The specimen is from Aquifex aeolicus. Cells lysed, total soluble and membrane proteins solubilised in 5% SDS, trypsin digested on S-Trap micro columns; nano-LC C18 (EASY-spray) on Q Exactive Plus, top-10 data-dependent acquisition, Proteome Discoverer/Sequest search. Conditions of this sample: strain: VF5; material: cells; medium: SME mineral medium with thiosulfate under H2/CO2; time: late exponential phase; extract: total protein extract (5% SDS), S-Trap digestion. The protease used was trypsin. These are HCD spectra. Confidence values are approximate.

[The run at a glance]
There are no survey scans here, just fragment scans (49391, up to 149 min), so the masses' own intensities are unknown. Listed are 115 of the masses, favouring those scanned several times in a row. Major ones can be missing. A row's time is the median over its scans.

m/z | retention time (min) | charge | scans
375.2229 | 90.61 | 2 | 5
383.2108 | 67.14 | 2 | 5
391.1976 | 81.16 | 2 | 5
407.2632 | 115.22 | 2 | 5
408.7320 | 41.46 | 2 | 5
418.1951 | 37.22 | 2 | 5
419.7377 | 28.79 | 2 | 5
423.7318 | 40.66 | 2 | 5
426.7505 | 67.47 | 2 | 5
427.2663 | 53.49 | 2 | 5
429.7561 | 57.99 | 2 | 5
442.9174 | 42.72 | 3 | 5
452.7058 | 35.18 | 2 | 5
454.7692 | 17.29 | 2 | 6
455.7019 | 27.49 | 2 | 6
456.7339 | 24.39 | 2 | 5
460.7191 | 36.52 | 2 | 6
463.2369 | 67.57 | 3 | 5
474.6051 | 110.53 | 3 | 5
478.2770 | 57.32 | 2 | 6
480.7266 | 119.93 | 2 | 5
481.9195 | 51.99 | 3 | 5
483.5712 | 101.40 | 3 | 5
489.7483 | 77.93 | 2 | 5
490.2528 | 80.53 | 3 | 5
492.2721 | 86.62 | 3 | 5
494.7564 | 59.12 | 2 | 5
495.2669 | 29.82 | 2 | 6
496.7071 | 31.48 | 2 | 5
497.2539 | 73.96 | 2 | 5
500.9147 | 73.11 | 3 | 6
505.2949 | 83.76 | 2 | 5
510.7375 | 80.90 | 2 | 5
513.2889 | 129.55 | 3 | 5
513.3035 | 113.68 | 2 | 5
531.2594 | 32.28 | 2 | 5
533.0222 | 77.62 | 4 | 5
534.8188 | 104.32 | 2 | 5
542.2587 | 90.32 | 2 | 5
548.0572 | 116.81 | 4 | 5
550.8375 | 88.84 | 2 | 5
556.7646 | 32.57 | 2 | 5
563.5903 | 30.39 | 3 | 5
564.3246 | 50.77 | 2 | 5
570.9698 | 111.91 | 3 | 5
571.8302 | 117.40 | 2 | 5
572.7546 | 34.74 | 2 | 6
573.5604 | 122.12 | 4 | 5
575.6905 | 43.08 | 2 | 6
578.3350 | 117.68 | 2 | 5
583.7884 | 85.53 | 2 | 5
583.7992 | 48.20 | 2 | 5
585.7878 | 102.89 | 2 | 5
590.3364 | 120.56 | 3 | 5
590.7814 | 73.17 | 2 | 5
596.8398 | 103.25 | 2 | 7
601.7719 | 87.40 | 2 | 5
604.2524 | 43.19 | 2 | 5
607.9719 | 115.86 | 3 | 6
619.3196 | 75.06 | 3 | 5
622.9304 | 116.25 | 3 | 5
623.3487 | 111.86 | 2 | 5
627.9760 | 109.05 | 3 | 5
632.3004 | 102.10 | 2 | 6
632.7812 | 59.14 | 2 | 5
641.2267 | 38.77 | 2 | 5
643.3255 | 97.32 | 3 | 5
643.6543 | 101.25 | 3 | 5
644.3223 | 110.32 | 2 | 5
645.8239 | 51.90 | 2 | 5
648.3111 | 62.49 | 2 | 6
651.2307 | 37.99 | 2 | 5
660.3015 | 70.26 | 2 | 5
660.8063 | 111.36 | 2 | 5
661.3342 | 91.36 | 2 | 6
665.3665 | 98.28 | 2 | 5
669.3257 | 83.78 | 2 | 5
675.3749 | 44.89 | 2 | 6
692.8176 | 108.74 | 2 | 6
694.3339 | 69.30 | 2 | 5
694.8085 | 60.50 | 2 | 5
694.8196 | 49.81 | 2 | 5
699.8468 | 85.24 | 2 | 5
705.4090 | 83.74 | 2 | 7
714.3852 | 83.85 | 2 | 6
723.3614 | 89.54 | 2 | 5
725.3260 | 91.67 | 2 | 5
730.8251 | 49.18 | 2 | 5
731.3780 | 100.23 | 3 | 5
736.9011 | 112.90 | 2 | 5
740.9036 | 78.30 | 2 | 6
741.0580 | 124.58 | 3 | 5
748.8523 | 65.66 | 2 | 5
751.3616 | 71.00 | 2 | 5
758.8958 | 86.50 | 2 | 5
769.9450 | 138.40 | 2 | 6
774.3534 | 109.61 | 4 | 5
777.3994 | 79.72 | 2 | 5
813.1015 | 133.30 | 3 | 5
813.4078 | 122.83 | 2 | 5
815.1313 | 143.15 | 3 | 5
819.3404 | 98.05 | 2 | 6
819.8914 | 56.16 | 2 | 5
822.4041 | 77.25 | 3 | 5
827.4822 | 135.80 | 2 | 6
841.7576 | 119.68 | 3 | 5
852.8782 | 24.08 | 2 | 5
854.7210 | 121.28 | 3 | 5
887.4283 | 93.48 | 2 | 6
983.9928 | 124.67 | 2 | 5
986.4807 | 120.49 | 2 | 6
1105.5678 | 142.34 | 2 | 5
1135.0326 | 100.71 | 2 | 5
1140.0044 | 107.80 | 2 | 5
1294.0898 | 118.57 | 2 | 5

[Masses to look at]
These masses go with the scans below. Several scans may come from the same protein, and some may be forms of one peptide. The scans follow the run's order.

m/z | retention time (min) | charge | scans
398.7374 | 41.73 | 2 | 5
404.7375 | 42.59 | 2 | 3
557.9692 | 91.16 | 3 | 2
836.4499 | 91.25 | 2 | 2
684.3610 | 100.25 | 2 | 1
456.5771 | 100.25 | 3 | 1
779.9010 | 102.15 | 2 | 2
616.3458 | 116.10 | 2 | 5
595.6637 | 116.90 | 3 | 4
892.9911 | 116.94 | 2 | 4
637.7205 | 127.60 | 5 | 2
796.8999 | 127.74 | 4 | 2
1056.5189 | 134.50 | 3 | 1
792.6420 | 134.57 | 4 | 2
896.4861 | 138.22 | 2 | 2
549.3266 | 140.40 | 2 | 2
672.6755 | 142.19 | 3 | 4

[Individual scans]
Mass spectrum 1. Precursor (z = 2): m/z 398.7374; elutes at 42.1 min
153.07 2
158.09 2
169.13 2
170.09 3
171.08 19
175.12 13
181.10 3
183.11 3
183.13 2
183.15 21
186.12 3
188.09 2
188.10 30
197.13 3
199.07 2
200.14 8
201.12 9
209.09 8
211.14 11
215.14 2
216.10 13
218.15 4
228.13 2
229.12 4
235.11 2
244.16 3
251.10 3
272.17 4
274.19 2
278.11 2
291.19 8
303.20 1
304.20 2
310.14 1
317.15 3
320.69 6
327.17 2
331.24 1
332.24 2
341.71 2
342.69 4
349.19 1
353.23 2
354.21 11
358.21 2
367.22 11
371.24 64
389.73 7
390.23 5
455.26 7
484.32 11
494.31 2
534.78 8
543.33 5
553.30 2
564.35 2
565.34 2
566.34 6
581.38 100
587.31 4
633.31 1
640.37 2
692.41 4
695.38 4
Assigned peaks: 175.12: y1, 274.19: y2, 371.24: y3, 484.32: y4, 581.38: y5, 291.19: y5^2, 341.71: y6^2, 216.10: b2, 158.09: y1-NH3, 353.23: y3-H2O, 354.21: y3-NH3, 564.35: y5-NH3, 199.07: b2-NH3, 188.10: a2, 389.73: prec-H2O^2, 390.23: prec-NH3^2, 169.13: internal PV-CO, 183.15: internal PI-CO, 197.13: internal PV, 211.14: internal PI
Candidates, best first:
#1 NTPIPVR | secure, 99%
Source protein: Chaperone protein DnaK (dnaK, O67118)

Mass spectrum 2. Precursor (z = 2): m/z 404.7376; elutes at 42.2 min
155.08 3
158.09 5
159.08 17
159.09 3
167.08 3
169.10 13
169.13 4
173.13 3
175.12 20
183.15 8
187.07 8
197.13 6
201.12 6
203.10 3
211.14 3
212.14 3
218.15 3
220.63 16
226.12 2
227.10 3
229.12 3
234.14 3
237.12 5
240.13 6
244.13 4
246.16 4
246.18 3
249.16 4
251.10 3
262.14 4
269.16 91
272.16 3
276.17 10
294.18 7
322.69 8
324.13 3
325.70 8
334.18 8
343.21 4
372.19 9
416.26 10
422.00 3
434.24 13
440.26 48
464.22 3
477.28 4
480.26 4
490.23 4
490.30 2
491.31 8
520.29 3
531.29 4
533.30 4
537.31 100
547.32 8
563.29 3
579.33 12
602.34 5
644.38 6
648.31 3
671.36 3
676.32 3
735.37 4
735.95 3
Assigned peaks: 175.12: y1, 343.21: y3, 440.26: y4, 220.63: y4^2, 537.31: y5, 269.16: y5^2, 325.70: y6^2, 159.08: b2, 272.16: b3, 158.09: y1-NH3, 169.10: internal PA, 183.15: internal IP-CO, 211.14: internal IP
Candidates, best first:
#1 TGIPPAPR | probable, 95%
Source protein: Chaperone protein DnaK (dnaK, O67118)

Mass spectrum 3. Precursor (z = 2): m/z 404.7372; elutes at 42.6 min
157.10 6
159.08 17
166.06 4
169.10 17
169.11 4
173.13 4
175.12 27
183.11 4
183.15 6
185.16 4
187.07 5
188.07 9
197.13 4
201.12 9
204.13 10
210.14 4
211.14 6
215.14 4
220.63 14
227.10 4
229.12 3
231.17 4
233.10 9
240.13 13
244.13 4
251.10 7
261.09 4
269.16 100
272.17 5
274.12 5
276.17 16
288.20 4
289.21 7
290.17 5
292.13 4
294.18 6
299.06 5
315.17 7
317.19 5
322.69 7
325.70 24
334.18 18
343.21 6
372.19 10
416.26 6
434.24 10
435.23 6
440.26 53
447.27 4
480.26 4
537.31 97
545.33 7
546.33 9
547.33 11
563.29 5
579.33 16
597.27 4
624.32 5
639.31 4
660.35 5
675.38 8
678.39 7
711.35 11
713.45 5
Same precursor as scan 2 and at about the same time. The peaks in common include that scan's b2, y1, y3, y4, y4^2, y5, y5^2 and y6^2.
Assigned peaks: 175.12: y1, 272.17: y2, 343.21: y3, 440.26: y4, 220.63: y4^2, 537.31: y5, 269.16: y5^2, 325.70: y6^2, 159.08: b2, 317.19: y6-NH3^2, 169.10: internal PA, 183.15: internal IP-CO, 211.14: internal IP
Candidates, best first:
#1 TGIPPAPR | secure, 99%
Source protein: Chaperone protein DnaK (dnaK, O67118)

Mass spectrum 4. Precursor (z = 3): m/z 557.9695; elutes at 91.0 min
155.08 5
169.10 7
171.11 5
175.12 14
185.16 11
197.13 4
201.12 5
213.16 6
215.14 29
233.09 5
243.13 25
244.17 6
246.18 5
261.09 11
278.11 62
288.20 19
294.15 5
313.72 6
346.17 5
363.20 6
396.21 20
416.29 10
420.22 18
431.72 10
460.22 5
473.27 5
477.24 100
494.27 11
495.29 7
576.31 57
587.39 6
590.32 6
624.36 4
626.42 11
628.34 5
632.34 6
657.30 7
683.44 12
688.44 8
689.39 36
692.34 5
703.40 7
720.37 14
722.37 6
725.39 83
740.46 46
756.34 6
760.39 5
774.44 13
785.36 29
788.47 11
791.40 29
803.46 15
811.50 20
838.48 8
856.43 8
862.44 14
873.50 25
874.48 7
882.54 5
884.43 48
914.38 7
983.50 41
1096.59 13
Assigned peaks: 175.12: y1, 363.20: y3, 420.22: y4, 477.24: y5, 576.31: y6, 689.39: y7, 788.47: y8, 785.36: b7, 884.43: b8, 983.50: b9, 1096.59: b10, 346.17: y3-NH3
Candidates, best first:
#1 KPSDIDEVVLVGGSTR | secure, 99%
Source protein: Chaperone protein DnaK (dnaK, O67118)

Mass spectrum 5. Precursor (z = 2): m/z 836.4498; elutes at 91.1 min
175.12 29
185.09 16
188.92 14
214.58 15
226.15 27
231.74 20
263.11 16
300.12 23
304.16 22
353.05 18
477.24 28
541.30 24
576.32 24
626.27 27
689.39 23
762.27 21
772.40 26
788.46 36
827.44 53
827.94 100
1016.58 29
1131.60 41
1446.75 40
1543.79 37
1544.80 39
Same neutral mass as scan 4, at another charge and at about the same time. Shared peaks include that scan's y1, y5, y6, y7 and y8.
Assigned peaks: 175.12: y1, 477.24: y5, 576.32: y6, 689.39: y7, 788.46: y8, 1016.58: y10, 1131.60: y11, 1446.75: y14, 1543.79: y15, 772.40: y15^2, 226.15: b2, 541.30: b5, 827.44: prec-H2O^2, 827.94: prec-NH3^2, 185.09: internal PS, 300.12: internal PSD, 1544.80: y15 M+1
Candidates, best first:
#1 KPSDIDEVVLVGGSTR | secure, 99%
Source protein: Chaperone protein DnaK (dnaK, O67118)

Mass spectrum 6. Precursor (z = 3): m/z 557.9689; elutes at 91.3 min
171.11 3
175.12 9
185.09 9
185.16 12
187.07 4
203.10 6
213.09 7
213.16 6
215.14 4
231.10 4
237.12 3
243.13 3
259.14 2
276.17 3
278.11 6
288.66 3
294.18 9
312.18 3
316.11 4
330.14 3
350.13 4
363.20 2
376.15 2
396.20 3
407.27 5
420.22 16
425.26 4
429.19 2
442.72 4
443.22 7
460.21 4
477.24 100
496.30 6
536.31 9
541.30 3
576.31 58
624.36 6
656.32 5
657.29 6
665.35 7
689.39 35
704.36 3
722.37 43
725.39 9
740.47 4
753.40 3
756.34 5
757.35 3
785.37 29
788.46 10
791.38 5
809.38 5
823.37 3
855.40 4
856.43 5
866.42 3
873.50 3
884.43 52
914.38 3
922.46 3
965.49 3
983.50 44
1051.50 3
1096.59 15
The same neutral mass as scan 5, at another charge and at about the same time. Recurring here: scan 5's b5, y1, y5, y6, y7 and y8.
Assigned peaks: 175.12: y1, 276.17: y2, 363.20: y3, 420.22: y4, 477.24: y5, 576.31: y6, 288.66: y6^2, 689.39: y7, 788.46: y8, 541.30: b5, 656.32: b6, 785.37: b7, 884.43: b8, 442.72: b8^2, 983.50: b9, 1096.59: b10, 259.14: y2-NH3, 460.21: y5-NH3, 866.42: b8-H2O, 965.49: b9-H2O, 185.09: internal PS, 185.16: internal VL-CO, 213.16: internal VL
Candidates, best first:
#1 KPSDIDEVVLVGGSTR | secure, 99%
Source protein: Chaperone protein DnaK (dnaK, O67118)

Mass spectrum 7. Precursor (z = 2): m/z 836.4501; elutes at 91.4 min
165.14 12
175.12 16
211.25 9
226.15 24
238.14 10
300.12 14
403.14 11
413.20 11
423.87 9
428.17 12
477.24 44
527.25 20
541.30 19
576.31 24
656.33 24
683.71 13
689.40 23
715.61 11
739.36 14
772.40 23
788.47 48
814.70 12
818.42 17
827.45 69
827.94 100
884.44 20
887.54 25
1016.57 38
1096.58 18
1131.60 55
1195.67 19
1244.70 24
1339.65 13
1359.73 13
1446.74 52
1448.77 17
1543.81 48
The same precursor as scan 5 and at about the same time. The peaks in common include scan 5's y6, y7, y8, y10, y11, y14, y15 and y15^2.
Assigned peaks: 175.12: y1, 477.24: y5, 576.31: y6, 689.40: y7, 788.47: y8, 887.54: y9, 1016.57: y10, 1131.60: y11, 1244.70: y12, 1359.73: y13, 1446.74: y14, 1543.81: y15, 772.40: y15^2, 226.15: b2, 541.30: b5, 656.33: b6, 884.44: b8, 1096.58: b10, 1195.67: b11, 827.45: prec-H2O^2, 827.94: prec-NH3^2, 300.12: internal PSD, 413.20: internal PSDI
Candidates, best first:
#1 KPSDIDEVVLVGGSTR | secure, 99%
Source protein: Chaperone protein DnaK (dnaK, O67118)

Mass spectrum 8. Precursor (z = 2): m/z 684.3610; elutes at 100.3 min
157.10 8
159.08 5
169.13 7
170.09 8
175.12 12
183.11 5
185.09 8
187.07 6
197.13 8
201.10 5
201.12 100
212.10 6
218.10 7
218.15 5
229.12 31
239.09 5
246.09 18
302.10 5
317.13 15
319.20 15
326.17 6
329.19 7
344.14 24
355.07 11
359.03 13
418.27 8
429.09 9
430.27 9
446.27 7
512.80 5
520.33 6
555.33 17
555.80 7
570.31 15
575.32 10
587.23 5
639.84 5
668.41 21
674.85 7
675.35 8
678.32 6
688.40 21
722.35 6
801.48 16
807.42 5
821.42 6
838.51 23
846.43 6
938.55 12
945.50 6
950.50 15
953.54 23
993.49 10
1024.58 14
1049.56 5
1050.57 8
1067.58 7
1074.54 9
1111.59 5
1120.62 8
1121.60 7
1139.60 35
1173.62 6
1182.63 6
Assigned peaks: 218.15: y2, 319.20: y3, 418.27: y4, 555.33: y5, 668.41: y6, 838.51: y8, 953.54: y9, 1024.58: y10, 512.80: y10^2, 1139.60: y11, 570.31: y11^2, 229.12: b2, 344.14: b3, 587.23: b6, 1121.60: y11-H2O, 201.12: a2, 675.35: prec-H2O^2, 159.08: internal DA-CO, 187.07: internal DA, 302.10: internal DAD
Candidates, best first:
#1 DIDADGILHVTAK | secure, 99%
Source protein: Chaperone protein DnaK (dnaK, O67118)

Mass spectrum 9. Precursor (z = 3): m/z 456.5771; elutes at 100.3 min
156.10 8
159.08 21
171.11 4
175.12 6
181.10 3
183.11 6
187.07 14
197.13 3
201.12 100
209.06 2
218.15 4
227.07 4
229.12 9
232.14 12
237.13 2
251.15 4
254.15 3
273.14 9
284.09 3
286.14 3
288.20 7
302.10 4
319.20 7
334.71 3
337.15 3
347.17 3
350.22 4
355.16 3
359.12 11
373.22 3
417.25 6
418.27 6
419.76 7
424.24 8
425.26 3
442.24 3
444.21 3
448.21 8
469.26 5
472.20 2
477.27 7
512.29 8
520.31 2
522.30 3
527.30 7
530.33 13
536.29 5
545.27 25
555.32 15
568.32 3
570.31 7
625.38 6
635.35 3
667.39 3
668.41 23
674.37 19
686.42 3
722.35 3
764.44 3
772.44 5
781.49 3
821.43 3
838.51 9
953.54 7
The same neutral mass as scan 8, at another charge and at about the same time. Shared peaks include scan 8's y2, y3, y4, y5, y6, y8, y9 and y11^2.
Assigned peaks: 218.15: y2, 319.20: y3, 418.27: y4, 555.32: y5, 668.41: y6, 334.71: y6^2, 781.49: y7, 838.51: y8, 419.76: y8^2, 953.54: y9, 477.27: y9^2, 570.31: y11^2, 229.12: b2, 201.12: a2, 159.08: internal DA-CO, 171.11: internal GI, 187.07: internal DA, 237.13: internal HV, 251.15: internal LH, 286.14: internal DGI, 302.10: internal DAD, 350.22: internal LHV, 359.12: internal DADG
Candidates, best first:
#1 DIDADGILHVTAK | secure, 99%
Source protein: Chaperone protein DnaK (dnaK, O67118)

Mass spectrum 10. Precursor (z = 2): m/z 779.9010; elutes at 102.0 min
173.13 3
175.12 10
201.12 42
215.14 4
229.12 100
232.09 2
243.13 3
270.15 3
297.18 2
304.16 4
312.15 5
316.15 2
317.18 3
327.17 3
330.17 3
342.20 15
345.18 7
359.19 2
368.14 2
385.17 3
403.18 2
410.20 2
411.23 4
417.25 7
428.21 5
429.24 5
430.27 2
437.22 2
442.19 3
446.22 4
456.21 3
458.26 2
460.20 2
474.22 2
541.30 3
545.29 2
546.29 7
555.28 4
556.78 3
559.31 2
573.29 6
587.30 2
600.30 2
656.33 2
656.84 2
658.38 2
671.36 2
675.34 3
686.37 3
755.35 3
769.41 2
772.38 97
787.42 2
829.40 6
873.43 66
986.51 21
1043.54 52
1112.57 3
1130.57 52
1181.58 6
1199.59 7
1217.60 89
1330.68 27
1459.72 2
Assigned peaks: 175.12: y1, 304.16: y2, 417.25: y3, 546.29: y4, 675.34: y5, 772.38: y6, 873.43: y7, 437.22: y7^2, 986.51: y8, 1043.54: y9, 1130.57: y10, 1217.60: y11, 1330.68: y12, 1459.72: y13, 229.12: b2, 342.20: b3, 429.24: b4, 573.29: b6, 686.37: b7, 787.42: b8, 755.35: y6-NH3, 428.21: y7-H2O^2, 1112.57: y10-H2O, 556.78: y10-H2O^2, 1199.59: y11-H2O, 600.30: y11-H2O^2, 656.84: y12-H2O^2, 411.23: b4-H2O, 555.28: b6-H2O, 769.41: b8-H2O, 201.12: a2, 545.29: a6, 658.38: a7, 215.14: internal LT, 232.09: internal SSG, 243.13: internal EI, 312.15: internal EIS-H2O, 330.17: internal EIS, 345.18: internal ISSG, 359.19: internal SGLT
Candidates, best first:
#1 VEISSGLTPEEIER | secure, 99%
Source protein: Chaperone protein DnaK (dnaK, O67118)

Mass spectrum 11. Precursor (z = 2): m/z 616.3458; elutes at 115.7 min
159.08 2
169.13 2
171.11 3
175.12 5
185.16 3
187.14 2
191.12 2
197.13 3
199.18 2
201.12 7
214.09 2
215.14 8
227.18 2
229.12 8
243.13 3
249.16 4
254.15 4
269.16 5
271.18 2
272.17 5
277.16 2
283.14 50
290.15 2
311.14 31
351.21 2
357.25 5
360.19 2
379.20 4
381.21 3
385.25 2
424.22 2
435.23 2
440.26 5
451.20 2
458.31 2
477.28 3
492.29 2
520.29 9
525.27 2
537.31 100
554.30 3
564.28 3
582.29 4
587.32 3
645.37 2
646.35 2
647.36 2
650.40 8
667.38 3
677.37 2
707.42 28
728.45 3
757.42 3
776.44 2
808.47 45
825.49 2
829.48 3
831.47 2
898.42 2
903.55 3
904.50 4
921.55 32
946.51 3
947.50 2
Relative to scan 2, this peptide measures about 423.22 Da heavier. Recurring here: that scan's y1, y4, y5 and y5^2. Shifted by that mass: scan 2's b2 to 582.29 (b5 here).
Assigned peaks: 175.12: y1, 440.26: y4, 537.31: y5, 269.16: y5^2, 650.40: y6, 707.42: y7, 808.47: y8, 921.55: y9, 311.14: b2, 424.22: b3, 525.27: b4, 582.29: b5, 520.29: y5-NH3, 903.55: y9-H2O, 564.28: b5-H2O, 677.37: b6-H2O, 283.14: a2, 554.30: a5, 159.08: internal TG, 171.11: internal GI, 187.14: internal LT-CO, 197.13: internal LT-H2O, 215.14: internal LT, 249.16: internal YL-CO, 277.16: internal YL, 385.25: internal LTGI, 435.23: internal YLTG
Candidates, best first:
#1 FYLTGIPPAPR | secure, 99%
Source protein: Chaperone protein DnaK (dnaK, O67118)

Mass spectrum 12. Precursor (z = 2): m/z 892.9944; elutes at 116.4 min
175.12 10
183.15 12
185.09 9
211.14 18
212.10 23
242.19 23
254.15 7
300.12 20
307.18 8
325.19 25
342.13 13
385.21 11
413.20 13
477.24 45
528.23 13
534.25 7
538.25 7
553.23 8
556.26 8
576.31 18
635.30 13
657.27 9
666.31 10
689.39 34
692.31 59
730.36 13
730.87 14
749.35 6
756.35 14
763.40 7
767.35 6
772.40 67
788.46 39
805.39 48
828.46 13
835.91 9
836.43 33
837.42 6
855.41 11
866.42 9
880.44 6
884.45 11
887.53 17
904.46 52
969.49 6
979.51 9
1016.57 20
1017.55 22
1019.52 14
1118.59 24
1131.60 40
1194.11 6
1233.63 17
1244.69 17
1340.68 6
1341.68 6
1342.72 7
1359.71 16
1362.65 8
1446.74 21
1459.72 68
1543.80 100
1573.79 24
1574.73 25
Compared with scan 4, the neutral mass is about 113.09 Da heavier. The peaks in common include that scan's y1, y5, y6, y7 and y8.
Assigned peaks: 175.12: y1, 477.24: y5, 576.31: y6, 689.39: y7, 788.46: y8, 887.53: y9, 1016.57: y10, 1131.60: y11, 1244.69: y12, 1359.71: y13, 1446.74: y14, 1543.80: y15, 772.40: y15^2, 242.19: b2, 763.40: y15-H2O^2, 880.44: b8-H2O, 979.51: b9-H2O, 185.09: internal PS, 300.12: internal PSD, 413.20: internal PSDI, 528.23: internal PSDID, 657.27: internal PSDIDE
Candidates, best first:
#1 LKPSDIDEVVLVGGSTR | secure, 99%
Source protein: Chaperone protein DnaK (dnaK, O67118)

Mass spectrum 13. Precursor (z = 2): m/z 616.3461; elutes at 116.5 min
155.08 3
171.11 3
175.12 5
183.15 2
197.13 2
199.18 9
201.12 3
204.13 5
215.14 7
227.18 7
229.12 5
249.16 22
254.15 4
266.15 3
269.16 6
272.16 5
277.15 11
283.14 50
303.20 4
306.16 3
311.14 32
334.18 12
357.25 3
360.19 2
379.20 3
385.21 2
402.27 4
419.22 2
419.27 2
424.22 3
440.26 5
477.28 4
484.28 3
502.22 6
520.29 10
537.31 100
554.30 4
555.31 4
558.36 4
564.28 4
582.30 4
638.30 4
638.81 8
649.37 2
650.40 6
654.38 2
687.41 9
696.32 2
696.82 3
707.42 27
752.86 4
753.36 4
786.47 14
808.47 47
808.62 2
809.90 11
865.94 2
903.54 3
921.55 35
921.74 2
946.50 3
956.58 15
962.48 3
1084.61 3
Same precursor as scan 11. Recurring here: scan 11's y1, y4, y5, y5^2, y6, y7, y8 and y9.
Assigned peaks: 175.12: y1, 440.26: y4, 537.31: y5, 269.16: y5^2, 650.40: y6, 707.42: y7, 808.47: y8, 921.55: y9, 1084.61: y10, 311.14: b2, 424.22: b3, 582.30: b5, 520.29: y5-NH3, 903.54: y9-H2O, 564.28: b5-H2O, 283.14: a2, 554.30: a5, 171.11: internal GI, 197.13: internal LT-H2O, 215.14: internal LT, 254.15: internal LTG-H2O, 266.15: internal PPA, 272.16: internal LTG
Candidates, best first:
#1 FYLTGIPPAPR | secure, 99%
Source protein: Chaperone protein DnaK (dnaK, O67118)
Another precursor seems to contribute: LYGIVEGVVVGK [z=2] - 204.13: y2, 277.15: b2, 303.20: y3, 334.18: b3, 402.27: y4, 558.36: y6, 687.41: y7, 786.47: y8, 956.58: y10

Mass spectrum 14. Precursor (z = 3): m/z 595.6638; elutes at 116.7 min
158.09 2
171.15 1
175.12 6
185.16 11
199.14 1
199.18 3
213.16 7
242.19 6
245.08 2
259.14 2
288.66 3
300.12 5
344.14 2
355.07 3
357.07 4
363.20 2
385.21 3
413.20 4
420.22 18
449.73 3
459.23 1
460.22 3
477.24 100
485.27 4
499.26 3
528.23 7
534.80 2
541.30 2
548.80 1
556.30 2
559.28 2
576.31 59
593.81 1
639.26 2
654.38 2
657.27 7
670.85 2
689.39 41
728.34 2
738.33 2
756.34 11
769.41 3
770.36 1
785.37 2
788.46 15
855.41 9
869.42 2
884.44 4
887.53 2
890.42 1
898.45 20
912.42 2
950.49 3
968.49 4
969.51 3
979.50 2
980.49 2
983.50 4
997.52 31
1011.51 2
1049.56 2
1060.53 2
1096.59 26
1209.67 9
The same neutral mass as scan 12, in a different charge state and at about the same time. The peaks in common include that scan's b2, y1, y5, y6, y7, y8 and y9.
Assigned peaks: 175.12: y1, 363.20: y3, 420.22: y4, 477.24: y5, 576.31: y6, 288.66: y6^2, 689.39: y7, 788.46: y8, 887.53: y9, 242.19: b2, 541.30: b5, 654.38: b6, 769.41: b7, 385.21: b7^2, 898.45: b8, 449.73: b8^2, 997.52: b9, 499.26: b9^2, 1096.59: b10, 548.80: b10^2, 1209.67: b11, 158.09: y1-NH3, 259.14: y2-NH3, 459.23: y5-H2O, 460.22: y5-NH3, 559.28: y6-NH3, 979.50: b9-H2O, 980.49: b9-NH3, 171.15: internal VV-CO, 185.16: internal VL-CO, 199.14: internal VV, 213.16: internal VL, 245.08: internal DE, 300.12: internal PSD, 344.14: internal DID, 413.20: internal PSDI, 528.23: internal PSDID, 657.27: internal PSDIDE
Candidates, best first:
#1 LKPSDIDEVVLVGGSTR | secure, 99%
Source protein: Chaperone protein DnaK (dnaK, O67118)

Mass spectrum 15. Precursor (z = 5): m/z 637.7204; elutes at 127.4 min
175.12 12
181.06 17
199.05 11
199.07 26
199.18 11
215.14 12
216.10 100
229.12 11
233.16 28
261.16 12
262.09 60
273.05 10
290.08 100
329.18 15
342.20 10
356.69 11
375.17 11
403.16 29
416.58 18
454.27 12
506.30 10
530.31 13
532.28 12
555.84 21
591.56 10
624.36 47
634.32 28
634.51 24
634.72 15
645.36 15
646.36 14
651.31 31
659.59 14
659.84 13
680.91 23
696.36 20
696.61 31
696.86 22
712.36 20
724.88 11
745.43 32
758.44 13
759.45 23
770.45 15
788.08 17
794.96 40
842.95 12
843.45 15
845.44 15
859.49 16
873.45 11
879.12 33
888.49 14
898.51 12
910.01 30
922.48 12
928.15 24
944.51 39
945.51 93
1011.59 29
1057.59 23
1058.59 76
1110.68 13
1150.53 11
Assigned peaks: 770.45: y7, 898.51: y8, 1011.59: y9, 506.30: y9^2, 555.84: y10^2, 624.36: y11^2, 416.58: y11^3, 680.91: y12^2, 454.27: y12^3, 745.43: y13^2, 794.96: y14^2, 530.31: y14^3, 859.49: y15^2, 910.01: y16^2, 788.08: y20^3, 845.44: y22^3, 879.12: y23^3, 928.15: y24^3, 290.08: b2, 403.16: b3, 262.09: a2, 375.17: a3, 229.12: internal EV, 233.16: internal IF-CO, 261.16: internal IF, 342.20: internal VEI
Candidates, best first:
#1 C[Carbamidomethyl]EIFTTAHDYQTEVEIHVLQGERPLAK | secure, 99%
Source protein: Chaperone protein DnaK (dnaK, O67118)
Another precursor seems to contribute: SQIGELLEEVR [z=2] - 175.12: y1, 216.10: b2, 329.18: b3, 532.28: y4, 758.44: y6, 944.51: y8, 1057.59: y9

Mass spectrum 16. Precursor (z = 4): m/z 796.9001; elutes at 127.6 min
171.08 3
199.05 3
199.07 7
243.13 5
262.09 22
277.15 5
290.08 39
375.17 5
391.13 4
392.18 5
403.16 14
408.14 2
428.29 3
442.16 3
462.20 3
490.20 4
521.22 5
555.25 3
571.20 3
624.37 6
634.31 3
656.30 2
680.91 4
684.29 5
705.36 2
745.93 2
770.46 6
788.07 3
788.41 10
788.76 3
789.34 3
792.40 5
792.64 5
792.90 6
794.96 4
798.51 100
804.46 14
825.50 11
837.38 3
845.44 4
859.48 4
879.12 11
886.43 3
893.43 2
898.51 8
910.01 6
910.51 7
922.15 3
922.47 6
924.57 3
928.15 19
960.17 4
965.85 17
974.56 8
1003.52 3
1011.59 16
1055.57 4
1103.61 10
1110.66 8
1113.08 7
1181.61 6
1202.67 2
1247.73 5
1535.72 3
Same neutral mass as scan 15, at another charge and at about the same time. Recurring here: that scan's y12^2, y14^2, y15^2, y16^2, y20^3, y22^3, y23^3 and y24^3.
Assigned peaks: 428.29: y4, 770.46: y7, 898.51: y8, 1011.59: y9, 1110.66: y10, 1247.73: y11, 624.37: y11^2, 680.91: y12^2, 794.96: y14^2, 859.48: y15^2, 910.01: y16^2, 1055.57: y18^2, 1113.08: y19^2, 1181.61: y20^2, 788.07: y20^3, 845.44: y22^3, 879.12: y23^3, 928.15: y24^3, 965.85: y25^3, 290.08: b2, 403.16: b3, 262.09: a2, 375.17: a3, 792.40: prec-H2O^4, 792.64: prec-NH3^4, 243.13: internal EI, 792.90: prec-NH3^4 M+1, 910.51: y16^2 M+1
Candidates, best first:
#1 C[Carbamidomethyl]EIFTTAHDYQTEVEIHVLQGERPLAK | secure, 99%
Source protein: Chaperone protein DnaK (dnaK, O67118)
Another precursor seems to contribute: GGM[Oxidation]EVEGIPVFNTVK [z=2] - 391.13: b4, 490.20: b5, 789.34: b8, 804.46: y7, 1103.61: y10, 1202.67: y11

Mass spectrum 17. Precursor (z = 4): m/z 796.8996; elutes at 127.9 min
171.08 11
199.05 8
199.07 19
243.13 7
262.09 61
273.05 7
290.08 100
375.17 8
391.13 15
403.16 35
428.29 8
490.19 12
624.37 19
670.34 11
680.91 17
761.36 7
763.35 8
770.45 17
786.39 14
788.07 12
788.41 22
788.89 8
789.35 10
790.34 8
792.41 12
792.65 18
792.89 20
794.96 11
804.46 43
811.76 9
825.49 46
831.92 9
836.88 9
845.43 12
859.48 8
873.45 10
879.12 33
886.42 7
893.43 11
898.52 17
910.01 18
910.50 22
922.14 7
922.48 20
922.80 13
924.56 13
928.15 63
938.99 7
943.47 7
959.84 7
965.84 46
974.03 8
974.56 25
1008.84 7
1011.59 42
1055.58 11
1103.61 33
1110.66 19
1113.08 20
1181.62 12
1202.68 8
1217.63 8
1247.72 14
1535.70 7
The same precursor as scan 16 and at about the same time. The peaks in common include that scan's y18^2, y19^2, y20^2, y20^3, y22^3, y23^3, y24^3 and y25^3.
Assigned peaks: 428.29: y4, 770.45: y7, 898.52: y8, 1011.59: y9, 1110.66: y10, 1247.72: y11, 624.37: y11^2, 680.91: y12^2, 794.96: y14^2, 859.48: y15^2, 910.01: y16^2, 974.03: y17^2, 1055.58: y18^2, 1113.08: y19^2, 1181.62: y20^2, 788.07: y20^3, 811.76: y21^3, 845.43: y22^3, 879.12: y23^3, 928.15: y24^3, 965.84: y25^3, 1008.84: y26^3, 290.08: b2, 403.16: b3, 262.09: a2, 375.17: a3, 792.41: prec-H2O^4, 792.65: prec-NH3^4, 243.13: internal EI, 788.41: y20^3 M+1, 792.89: prec-NH3^4 M+1, 910.50: y16^2 M+1
Candidates, best first:
#1 C[Carbamidomethyl]EIFTTAHDYQTEVEIHVLQGERPLAK | secure, 99%
Source protein: Chaperone protein DnaK (dnaK, O67118)

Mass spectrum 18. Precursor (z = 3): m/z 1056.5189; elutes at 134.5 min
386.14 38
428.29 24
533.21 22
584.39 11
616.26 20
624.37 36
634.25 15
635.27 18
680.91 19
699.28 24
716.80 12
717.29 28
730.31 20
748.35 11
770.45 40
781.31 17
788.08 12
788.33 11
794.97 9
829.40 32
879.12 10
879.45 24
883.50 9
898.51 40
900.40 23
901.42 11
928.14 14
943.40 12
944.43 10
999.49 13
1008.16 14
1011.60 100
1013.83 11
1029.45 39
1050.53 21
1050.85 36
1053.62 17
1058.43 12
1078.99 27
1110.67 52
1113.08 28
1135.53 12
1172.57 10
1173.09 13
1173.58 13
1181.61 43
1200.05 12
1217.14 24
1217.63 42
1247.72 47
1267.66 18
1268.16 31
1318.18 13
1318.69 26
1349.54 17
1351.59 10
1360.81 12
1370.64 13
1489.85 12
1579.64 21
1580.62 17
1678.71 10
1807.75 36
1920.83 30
Compared with scan 15, the neutral mass is about 17.03 Da lighter. Recurring here: that scan's y7, y8, y9, y11^2, y12^2, y14^2 and y24^3. Shifted by that mass: scan 15's b3 to 386.14.
Assigned peaks: 428.29: y4, 584.39: y5, 770.45: y7, 898.51: y8, 1011.60: y9, 1110.67: y10, 1247.72: y11, 624.37: y11^2, 1360.81: y12, 680.91: y12^2, 1489.85: y13, 794.97: y14^2, 1113.08: y19^2, 1181.61: y20^2, 1217.14: y21^2, 1267.66: y22^2, 1318.18: y23^2, 928.14: y24^3, 386.14: b3, 533.21: b4, 634.25: b5, 943.40: b8, 1058.43: b9, 1349.54: b11, 1579.64: b13, 1678.71: b14, 1807.75: b15, 1920.83: b16, 1029.45: b17^2, 1078.99: b18^2, 1135.53: b19^2, 1370.64: b23^2, 1173.09: y20-NH3^2, 717.29: b6-H2O, 788.33: b7-H2O, 716.80: b12-H2O^2, 781.31: b13-H2O^2, 1050.53: prec-H2O^3, 1050.85: prec-NH3^3, 1217.63: y21^2 M+1, 1268.16: y22^2 M+1, 1318.69: y23^2 M+1
Candidates, best first:
#1 C[Pyro-carbamidomethyl]EIFTTAHDYQTEVEIHVLQGERPLAK | favoured, 70%
#2 anything else | outside chance, 30%
Source protein: Chaperone protein DnaK (dnaK, O67118), if the peptide is right

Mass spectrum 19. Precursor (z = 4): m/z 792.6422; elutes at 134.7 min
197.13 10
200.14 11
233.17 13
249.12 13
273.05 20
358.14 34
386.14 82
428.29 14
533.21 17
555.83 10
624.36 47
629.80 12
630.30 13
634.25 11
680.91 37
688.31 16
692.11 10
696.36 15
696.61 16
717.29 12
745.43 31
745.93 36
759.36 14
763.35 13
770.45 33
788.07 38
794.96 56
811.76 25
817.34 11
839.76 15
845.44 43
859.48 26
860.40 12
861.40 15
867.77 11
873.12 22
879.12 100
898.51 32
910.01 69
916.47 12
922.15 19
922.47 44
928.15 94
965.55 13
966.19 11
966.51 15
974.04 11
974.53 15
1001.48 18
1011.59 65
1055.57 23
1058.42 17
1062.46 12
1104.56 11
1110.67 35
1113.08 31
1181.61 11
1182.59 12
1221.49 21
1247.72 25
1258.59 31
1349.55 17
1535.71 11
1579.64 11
Relative to scan 15, this peptide measures about 17.03 Da lighter. Shared peaks include that scan's y13^2, y14^2, y15^2, y16^2, y20^3, y22^3, y23^3 and y24^3. Moved by the same mass: that scan's b2 to 273.05, b3 to 386.14.
Assigned peaks: 428.29: y4, 770.45: y7, 898.51: y8, 1011.59: y9, 1110.67: y10, 555.83: y10^2, 1247.72: y11, 624.36: y11^2, 680.91: y12^2, 745.43: y13^2, 794.96: y14^2, 859.48: y15^2, 910.01: y16^2, 974.04: y17^2, 1055.57: y18^2, 1113.08: y19^2, 1181.61: y20^2, 788.07: y20^3, 811.76: y21^3, 845.44: y22^3, 879.12: y23^3, 928.15: y24^3, 696.36: y24^4, 273.05: b2, 386.14: b3, 533.21: b4, 634.25: b5, 1058.42: b9, 1221.49: b10, 1349.55: b11, 1579.64: b13, 200.14: y2-H2O, 717.29: b6-H2O, 358.14: a3, 249.12: internal FT, 696.61: y24^4 M+1, 745.93: y13^2 M+1
Candidates, best first:
#1 C[Pyro-carbamidomethyl]EIFTTAHDYQTEVEIHVLQGERPLAK | favoured, 75%
#2 anything else | outside chance, 25%
Source protein: Chaperone protein DnaK (dnaK, O67118), if the peptide is right

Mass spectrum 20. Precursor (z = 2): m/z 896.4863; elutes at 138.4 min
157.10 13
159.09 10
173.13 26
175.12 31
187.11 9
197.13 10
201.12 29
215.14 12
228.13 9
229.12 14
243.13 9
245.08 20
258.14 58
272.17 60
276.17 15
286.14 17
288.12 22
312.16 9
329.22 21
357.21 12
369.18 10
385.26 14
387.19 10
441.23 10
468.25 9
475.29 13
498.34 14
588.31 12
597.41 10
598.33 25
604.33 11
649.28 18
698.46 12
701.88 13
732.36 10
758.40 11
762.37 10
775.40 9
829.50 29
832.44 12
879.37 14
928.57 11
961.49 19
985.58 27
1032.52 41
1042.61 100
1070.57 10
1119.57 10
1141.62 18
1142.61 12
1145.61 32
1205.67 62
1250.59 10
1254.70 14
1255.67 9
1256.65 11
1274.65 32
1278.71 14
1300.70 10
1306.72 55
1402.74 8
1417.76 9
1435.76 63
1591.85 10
Assigned peaks: 175.12: y1, 272.17: y2, 385.26: y3, 498.34: y4, 597.41: y5, 698.46: y6, 829.50: y7, 928.57: y8, 985.58: y9, 1042.61: y10, 1205.67: y11, 1306.72: y12, 1435.76: y13, 1591.85: y15, 201.12: b2, 258.14: b3, 357.21: b4, 1417.76: y13-H2O, 468.25: b5-H2O, 732.36: b7-H2O, 173.13: a2, 329.22: a4, 157.10: internal GV, 229.12: internal VE, 286.14: internal GVE, 387.19: internal GVET
Candidates, best first:
#1 SLGVETYGGVMTVLIPR | secure, 99%
Source protein: Chaperone protein DnaK (dnaK, O67118)

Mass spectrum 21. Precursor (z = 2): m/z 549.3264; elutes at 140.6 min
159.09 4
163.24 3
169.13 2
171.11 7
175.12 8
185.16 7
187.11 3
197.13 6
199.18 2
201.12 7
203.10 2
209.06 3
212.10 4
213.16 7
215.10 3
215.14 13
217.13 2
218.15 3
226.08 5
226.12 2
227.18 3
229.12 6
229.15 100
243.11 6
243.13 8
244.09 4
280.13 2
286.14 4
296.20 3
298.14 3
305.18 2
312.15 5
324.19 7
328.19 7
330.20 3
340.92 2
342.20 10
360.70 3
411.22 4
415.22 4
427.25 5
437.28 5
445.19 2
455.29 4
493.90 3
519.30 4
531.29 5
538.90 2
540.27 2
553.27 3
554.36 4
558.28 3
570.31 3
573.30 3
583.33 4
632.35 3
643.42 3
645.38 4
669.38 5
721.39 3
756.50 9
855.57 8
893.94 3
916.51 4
Assigned peaks: 229.15: y2, 330.20: y3, 243.13: b2, 342.20: b3, 455.29: b4, 554.36: b5, 669.38: b6, 324.19: b3-H2O, 437.28: b4-H2O, 215.14: a2, 185.16: internal IV-CO, 187.11: internal VD-CO, 201.12: internal VT, 213.16: internal IV, 215.10: internal VD, 328.19: internal LVD, 415.22: internal VDVT, 427.25: internal VLVD
Candidates, best first:
#1 EIVLVDVTPL | secure, 99%
Source protein: Chaperone protein DnaK (dnaK, O67118)

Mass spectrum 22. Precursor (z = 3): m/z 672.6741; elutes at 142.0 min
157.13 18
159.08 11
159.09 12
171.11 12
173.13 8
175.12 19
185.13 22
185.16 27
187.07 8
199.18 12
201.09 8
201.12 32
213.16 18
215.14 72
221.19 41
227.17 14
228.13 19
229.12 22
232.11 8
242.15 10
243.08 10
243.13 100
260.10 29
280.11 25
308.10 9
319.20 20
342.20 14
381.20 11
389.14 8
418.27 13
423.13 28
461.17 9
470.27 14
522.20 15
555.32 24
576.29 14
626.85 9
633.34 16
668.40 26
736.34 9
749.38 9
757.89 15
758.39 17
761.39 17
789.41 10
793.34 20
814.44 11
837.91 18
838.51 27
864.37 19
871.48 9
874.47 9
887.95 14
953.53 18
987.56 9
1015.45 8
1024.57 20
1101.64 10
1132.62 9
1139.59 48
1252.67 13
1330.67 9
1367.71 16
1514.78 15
Relative to scan 9, the neutral mass is about 648.29 Da heavier. The peaks in common include that scan's y3, y4, y5, y6, y8 and y9.
Assigned peaks: 319.20: y3, 418.27: y4, 555.32: y5, 668.40: y6, 838.51: y8, 953.53: y9, 1024.57: y10, 1139.59: y11, 1252.67: y12, 626.85: y12^2, 1367.71: y13, 1514.78: y14, 757.89: y14^2, 837.91: y15^2, 243.13: b2, 342.20: b3, 201.12: y2-NH3, 749.38: y14-NH3^2, 215.14: a2, 159.08: internal DA-CO, 171.11: internal GI, 187.07: internal DA, 199.18: internal IL-CO, 227.17: internal IL, 229.12: internal EV, 232.11: internal VC[Carbamidomethyl]-CO, 260.10: internal VC[Carbamidomethyl], 280.11: internal C[Carbamidomethyl]F-CO, 308.10: internal C[Carbamidomethyl]F, 389.14: internal EVC[Carbamidomethyl], 423.13: internal C[Carbamidomethyl]FD, 522.20: internal VC[Carbamidomethyl]FD, 758.39: y14^2 M+1
Candidates, best first:
#1 IEVC[Carbamidomethyl]FDIDADGILHVTAK | secure, 99%
Source protein: Chaperone protein DnaK (dnaK, O67118)

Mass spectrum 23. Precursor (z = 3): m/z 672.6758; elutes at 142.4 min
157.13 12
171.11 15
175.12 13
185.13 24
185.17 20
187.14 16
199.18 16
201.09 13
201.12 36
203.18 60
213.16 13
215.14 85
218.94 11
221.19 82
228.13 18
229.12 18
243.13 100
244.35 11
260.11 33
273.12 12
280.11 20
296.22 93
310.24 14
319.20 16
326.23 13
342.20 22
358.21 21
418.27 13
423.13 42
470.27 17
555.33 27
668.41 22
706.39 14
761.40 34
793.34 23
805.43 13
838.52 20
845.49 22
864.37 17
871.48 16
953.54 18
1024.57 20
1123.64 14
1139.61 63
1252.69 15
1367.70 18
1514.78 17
Same precursor as scan 22 and at about the same time. The peaks in common include scan 22's y6, y8, y9, y10, y11, y12, y13 and y14.
Assigned peaks: 319.20: y3, 418.27: y4, 555.33: y5, 668.41: y6, 838.52: y8, 953.54: y9, 1024.57: y10, 1139.61: y11, 1252.69: y12, 1367.70: y13, 1514.78: y14, 243.13: b2, 342.20: b3, 201.12: y2-NH3, 215.14: a2, 423.13: internal C[Carbamidomethyl]FD
Candidates, best first:
#1 IEVC[Carbamidomethyl]FDIDADGILHVTAK | secure, 99%
Source protein: Chaperone protein DnaK (dnaK, O67118)

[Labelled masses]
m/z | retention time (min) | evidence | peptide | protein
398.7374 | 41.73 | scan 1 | NTPIPVR | dnaK
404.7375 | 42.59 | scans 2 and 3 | TGIPPAPR | dnaK
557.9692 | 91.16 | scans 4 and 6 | KPSDIDEVVLVGGSTR | dnaK
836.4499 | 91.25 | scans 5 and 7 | KPSDIDEVVLVGGSTR | dnaK
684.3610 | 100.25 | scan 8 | DIDADGILHVTAK | dnaK
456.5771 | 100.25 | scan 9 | DIDADGILHVTAK | dnaK
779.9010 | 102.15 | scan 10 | VEISSGLTPEEIER | dnaK
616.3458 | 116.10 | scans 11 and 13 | FYLTGIPPAPR | dnaK
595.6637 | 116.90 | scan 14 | LKPSDIDEVVLVGGSTR | dnaK
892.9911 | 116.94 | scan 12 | LKPSDIDEVVLVGGSTR | dnaK
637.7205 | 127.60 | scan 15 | C[Carbamidomethyl]EIFTTAHDYQTEVEIHVLQGERPLAK | dnaK
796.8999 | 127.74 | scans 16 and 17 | C[Carbamidomethyl]EIFTTAHDYQTEVEIHVLQGERPLAK | dnaK
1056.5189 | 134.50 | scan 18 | C[Pyro-carbamidomethyl]EIFTTAHDYQTEVEIHVLQGERPLAK (uncertain) | dnaK, if the peptide is right
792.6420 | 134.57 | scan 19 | C[Pyro-carbamidomethyl]EIFTTAHDYQTEVEIHVLQGERPLAK (uncertain) | dnaK, if the peptide is right
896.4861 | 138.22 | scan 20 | SLGVETYGGVMTVLIPR | dnaK
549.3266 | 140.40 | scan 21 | EIVLVDVTPL | dnaK
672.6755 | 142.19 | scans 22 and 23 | IEVC[Carbamidomethyl]FDIDADGILHVTAK | dnaK

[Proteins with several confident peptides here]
- Scans 1, 2, 3, 4, 5, 6, 7, 8, 9, 10, 11, 12, 13, 14, 15, 16, 17, 20, 21, 22 and 23: 11 peptides of Chaperone protein DnaK (dnaK, O67118). These scans cover residues 330-346, 389-422, 424-450, 458-468, 473-490 and 502-515 of its 632 residues. Scans 18 and 19 may belong here too.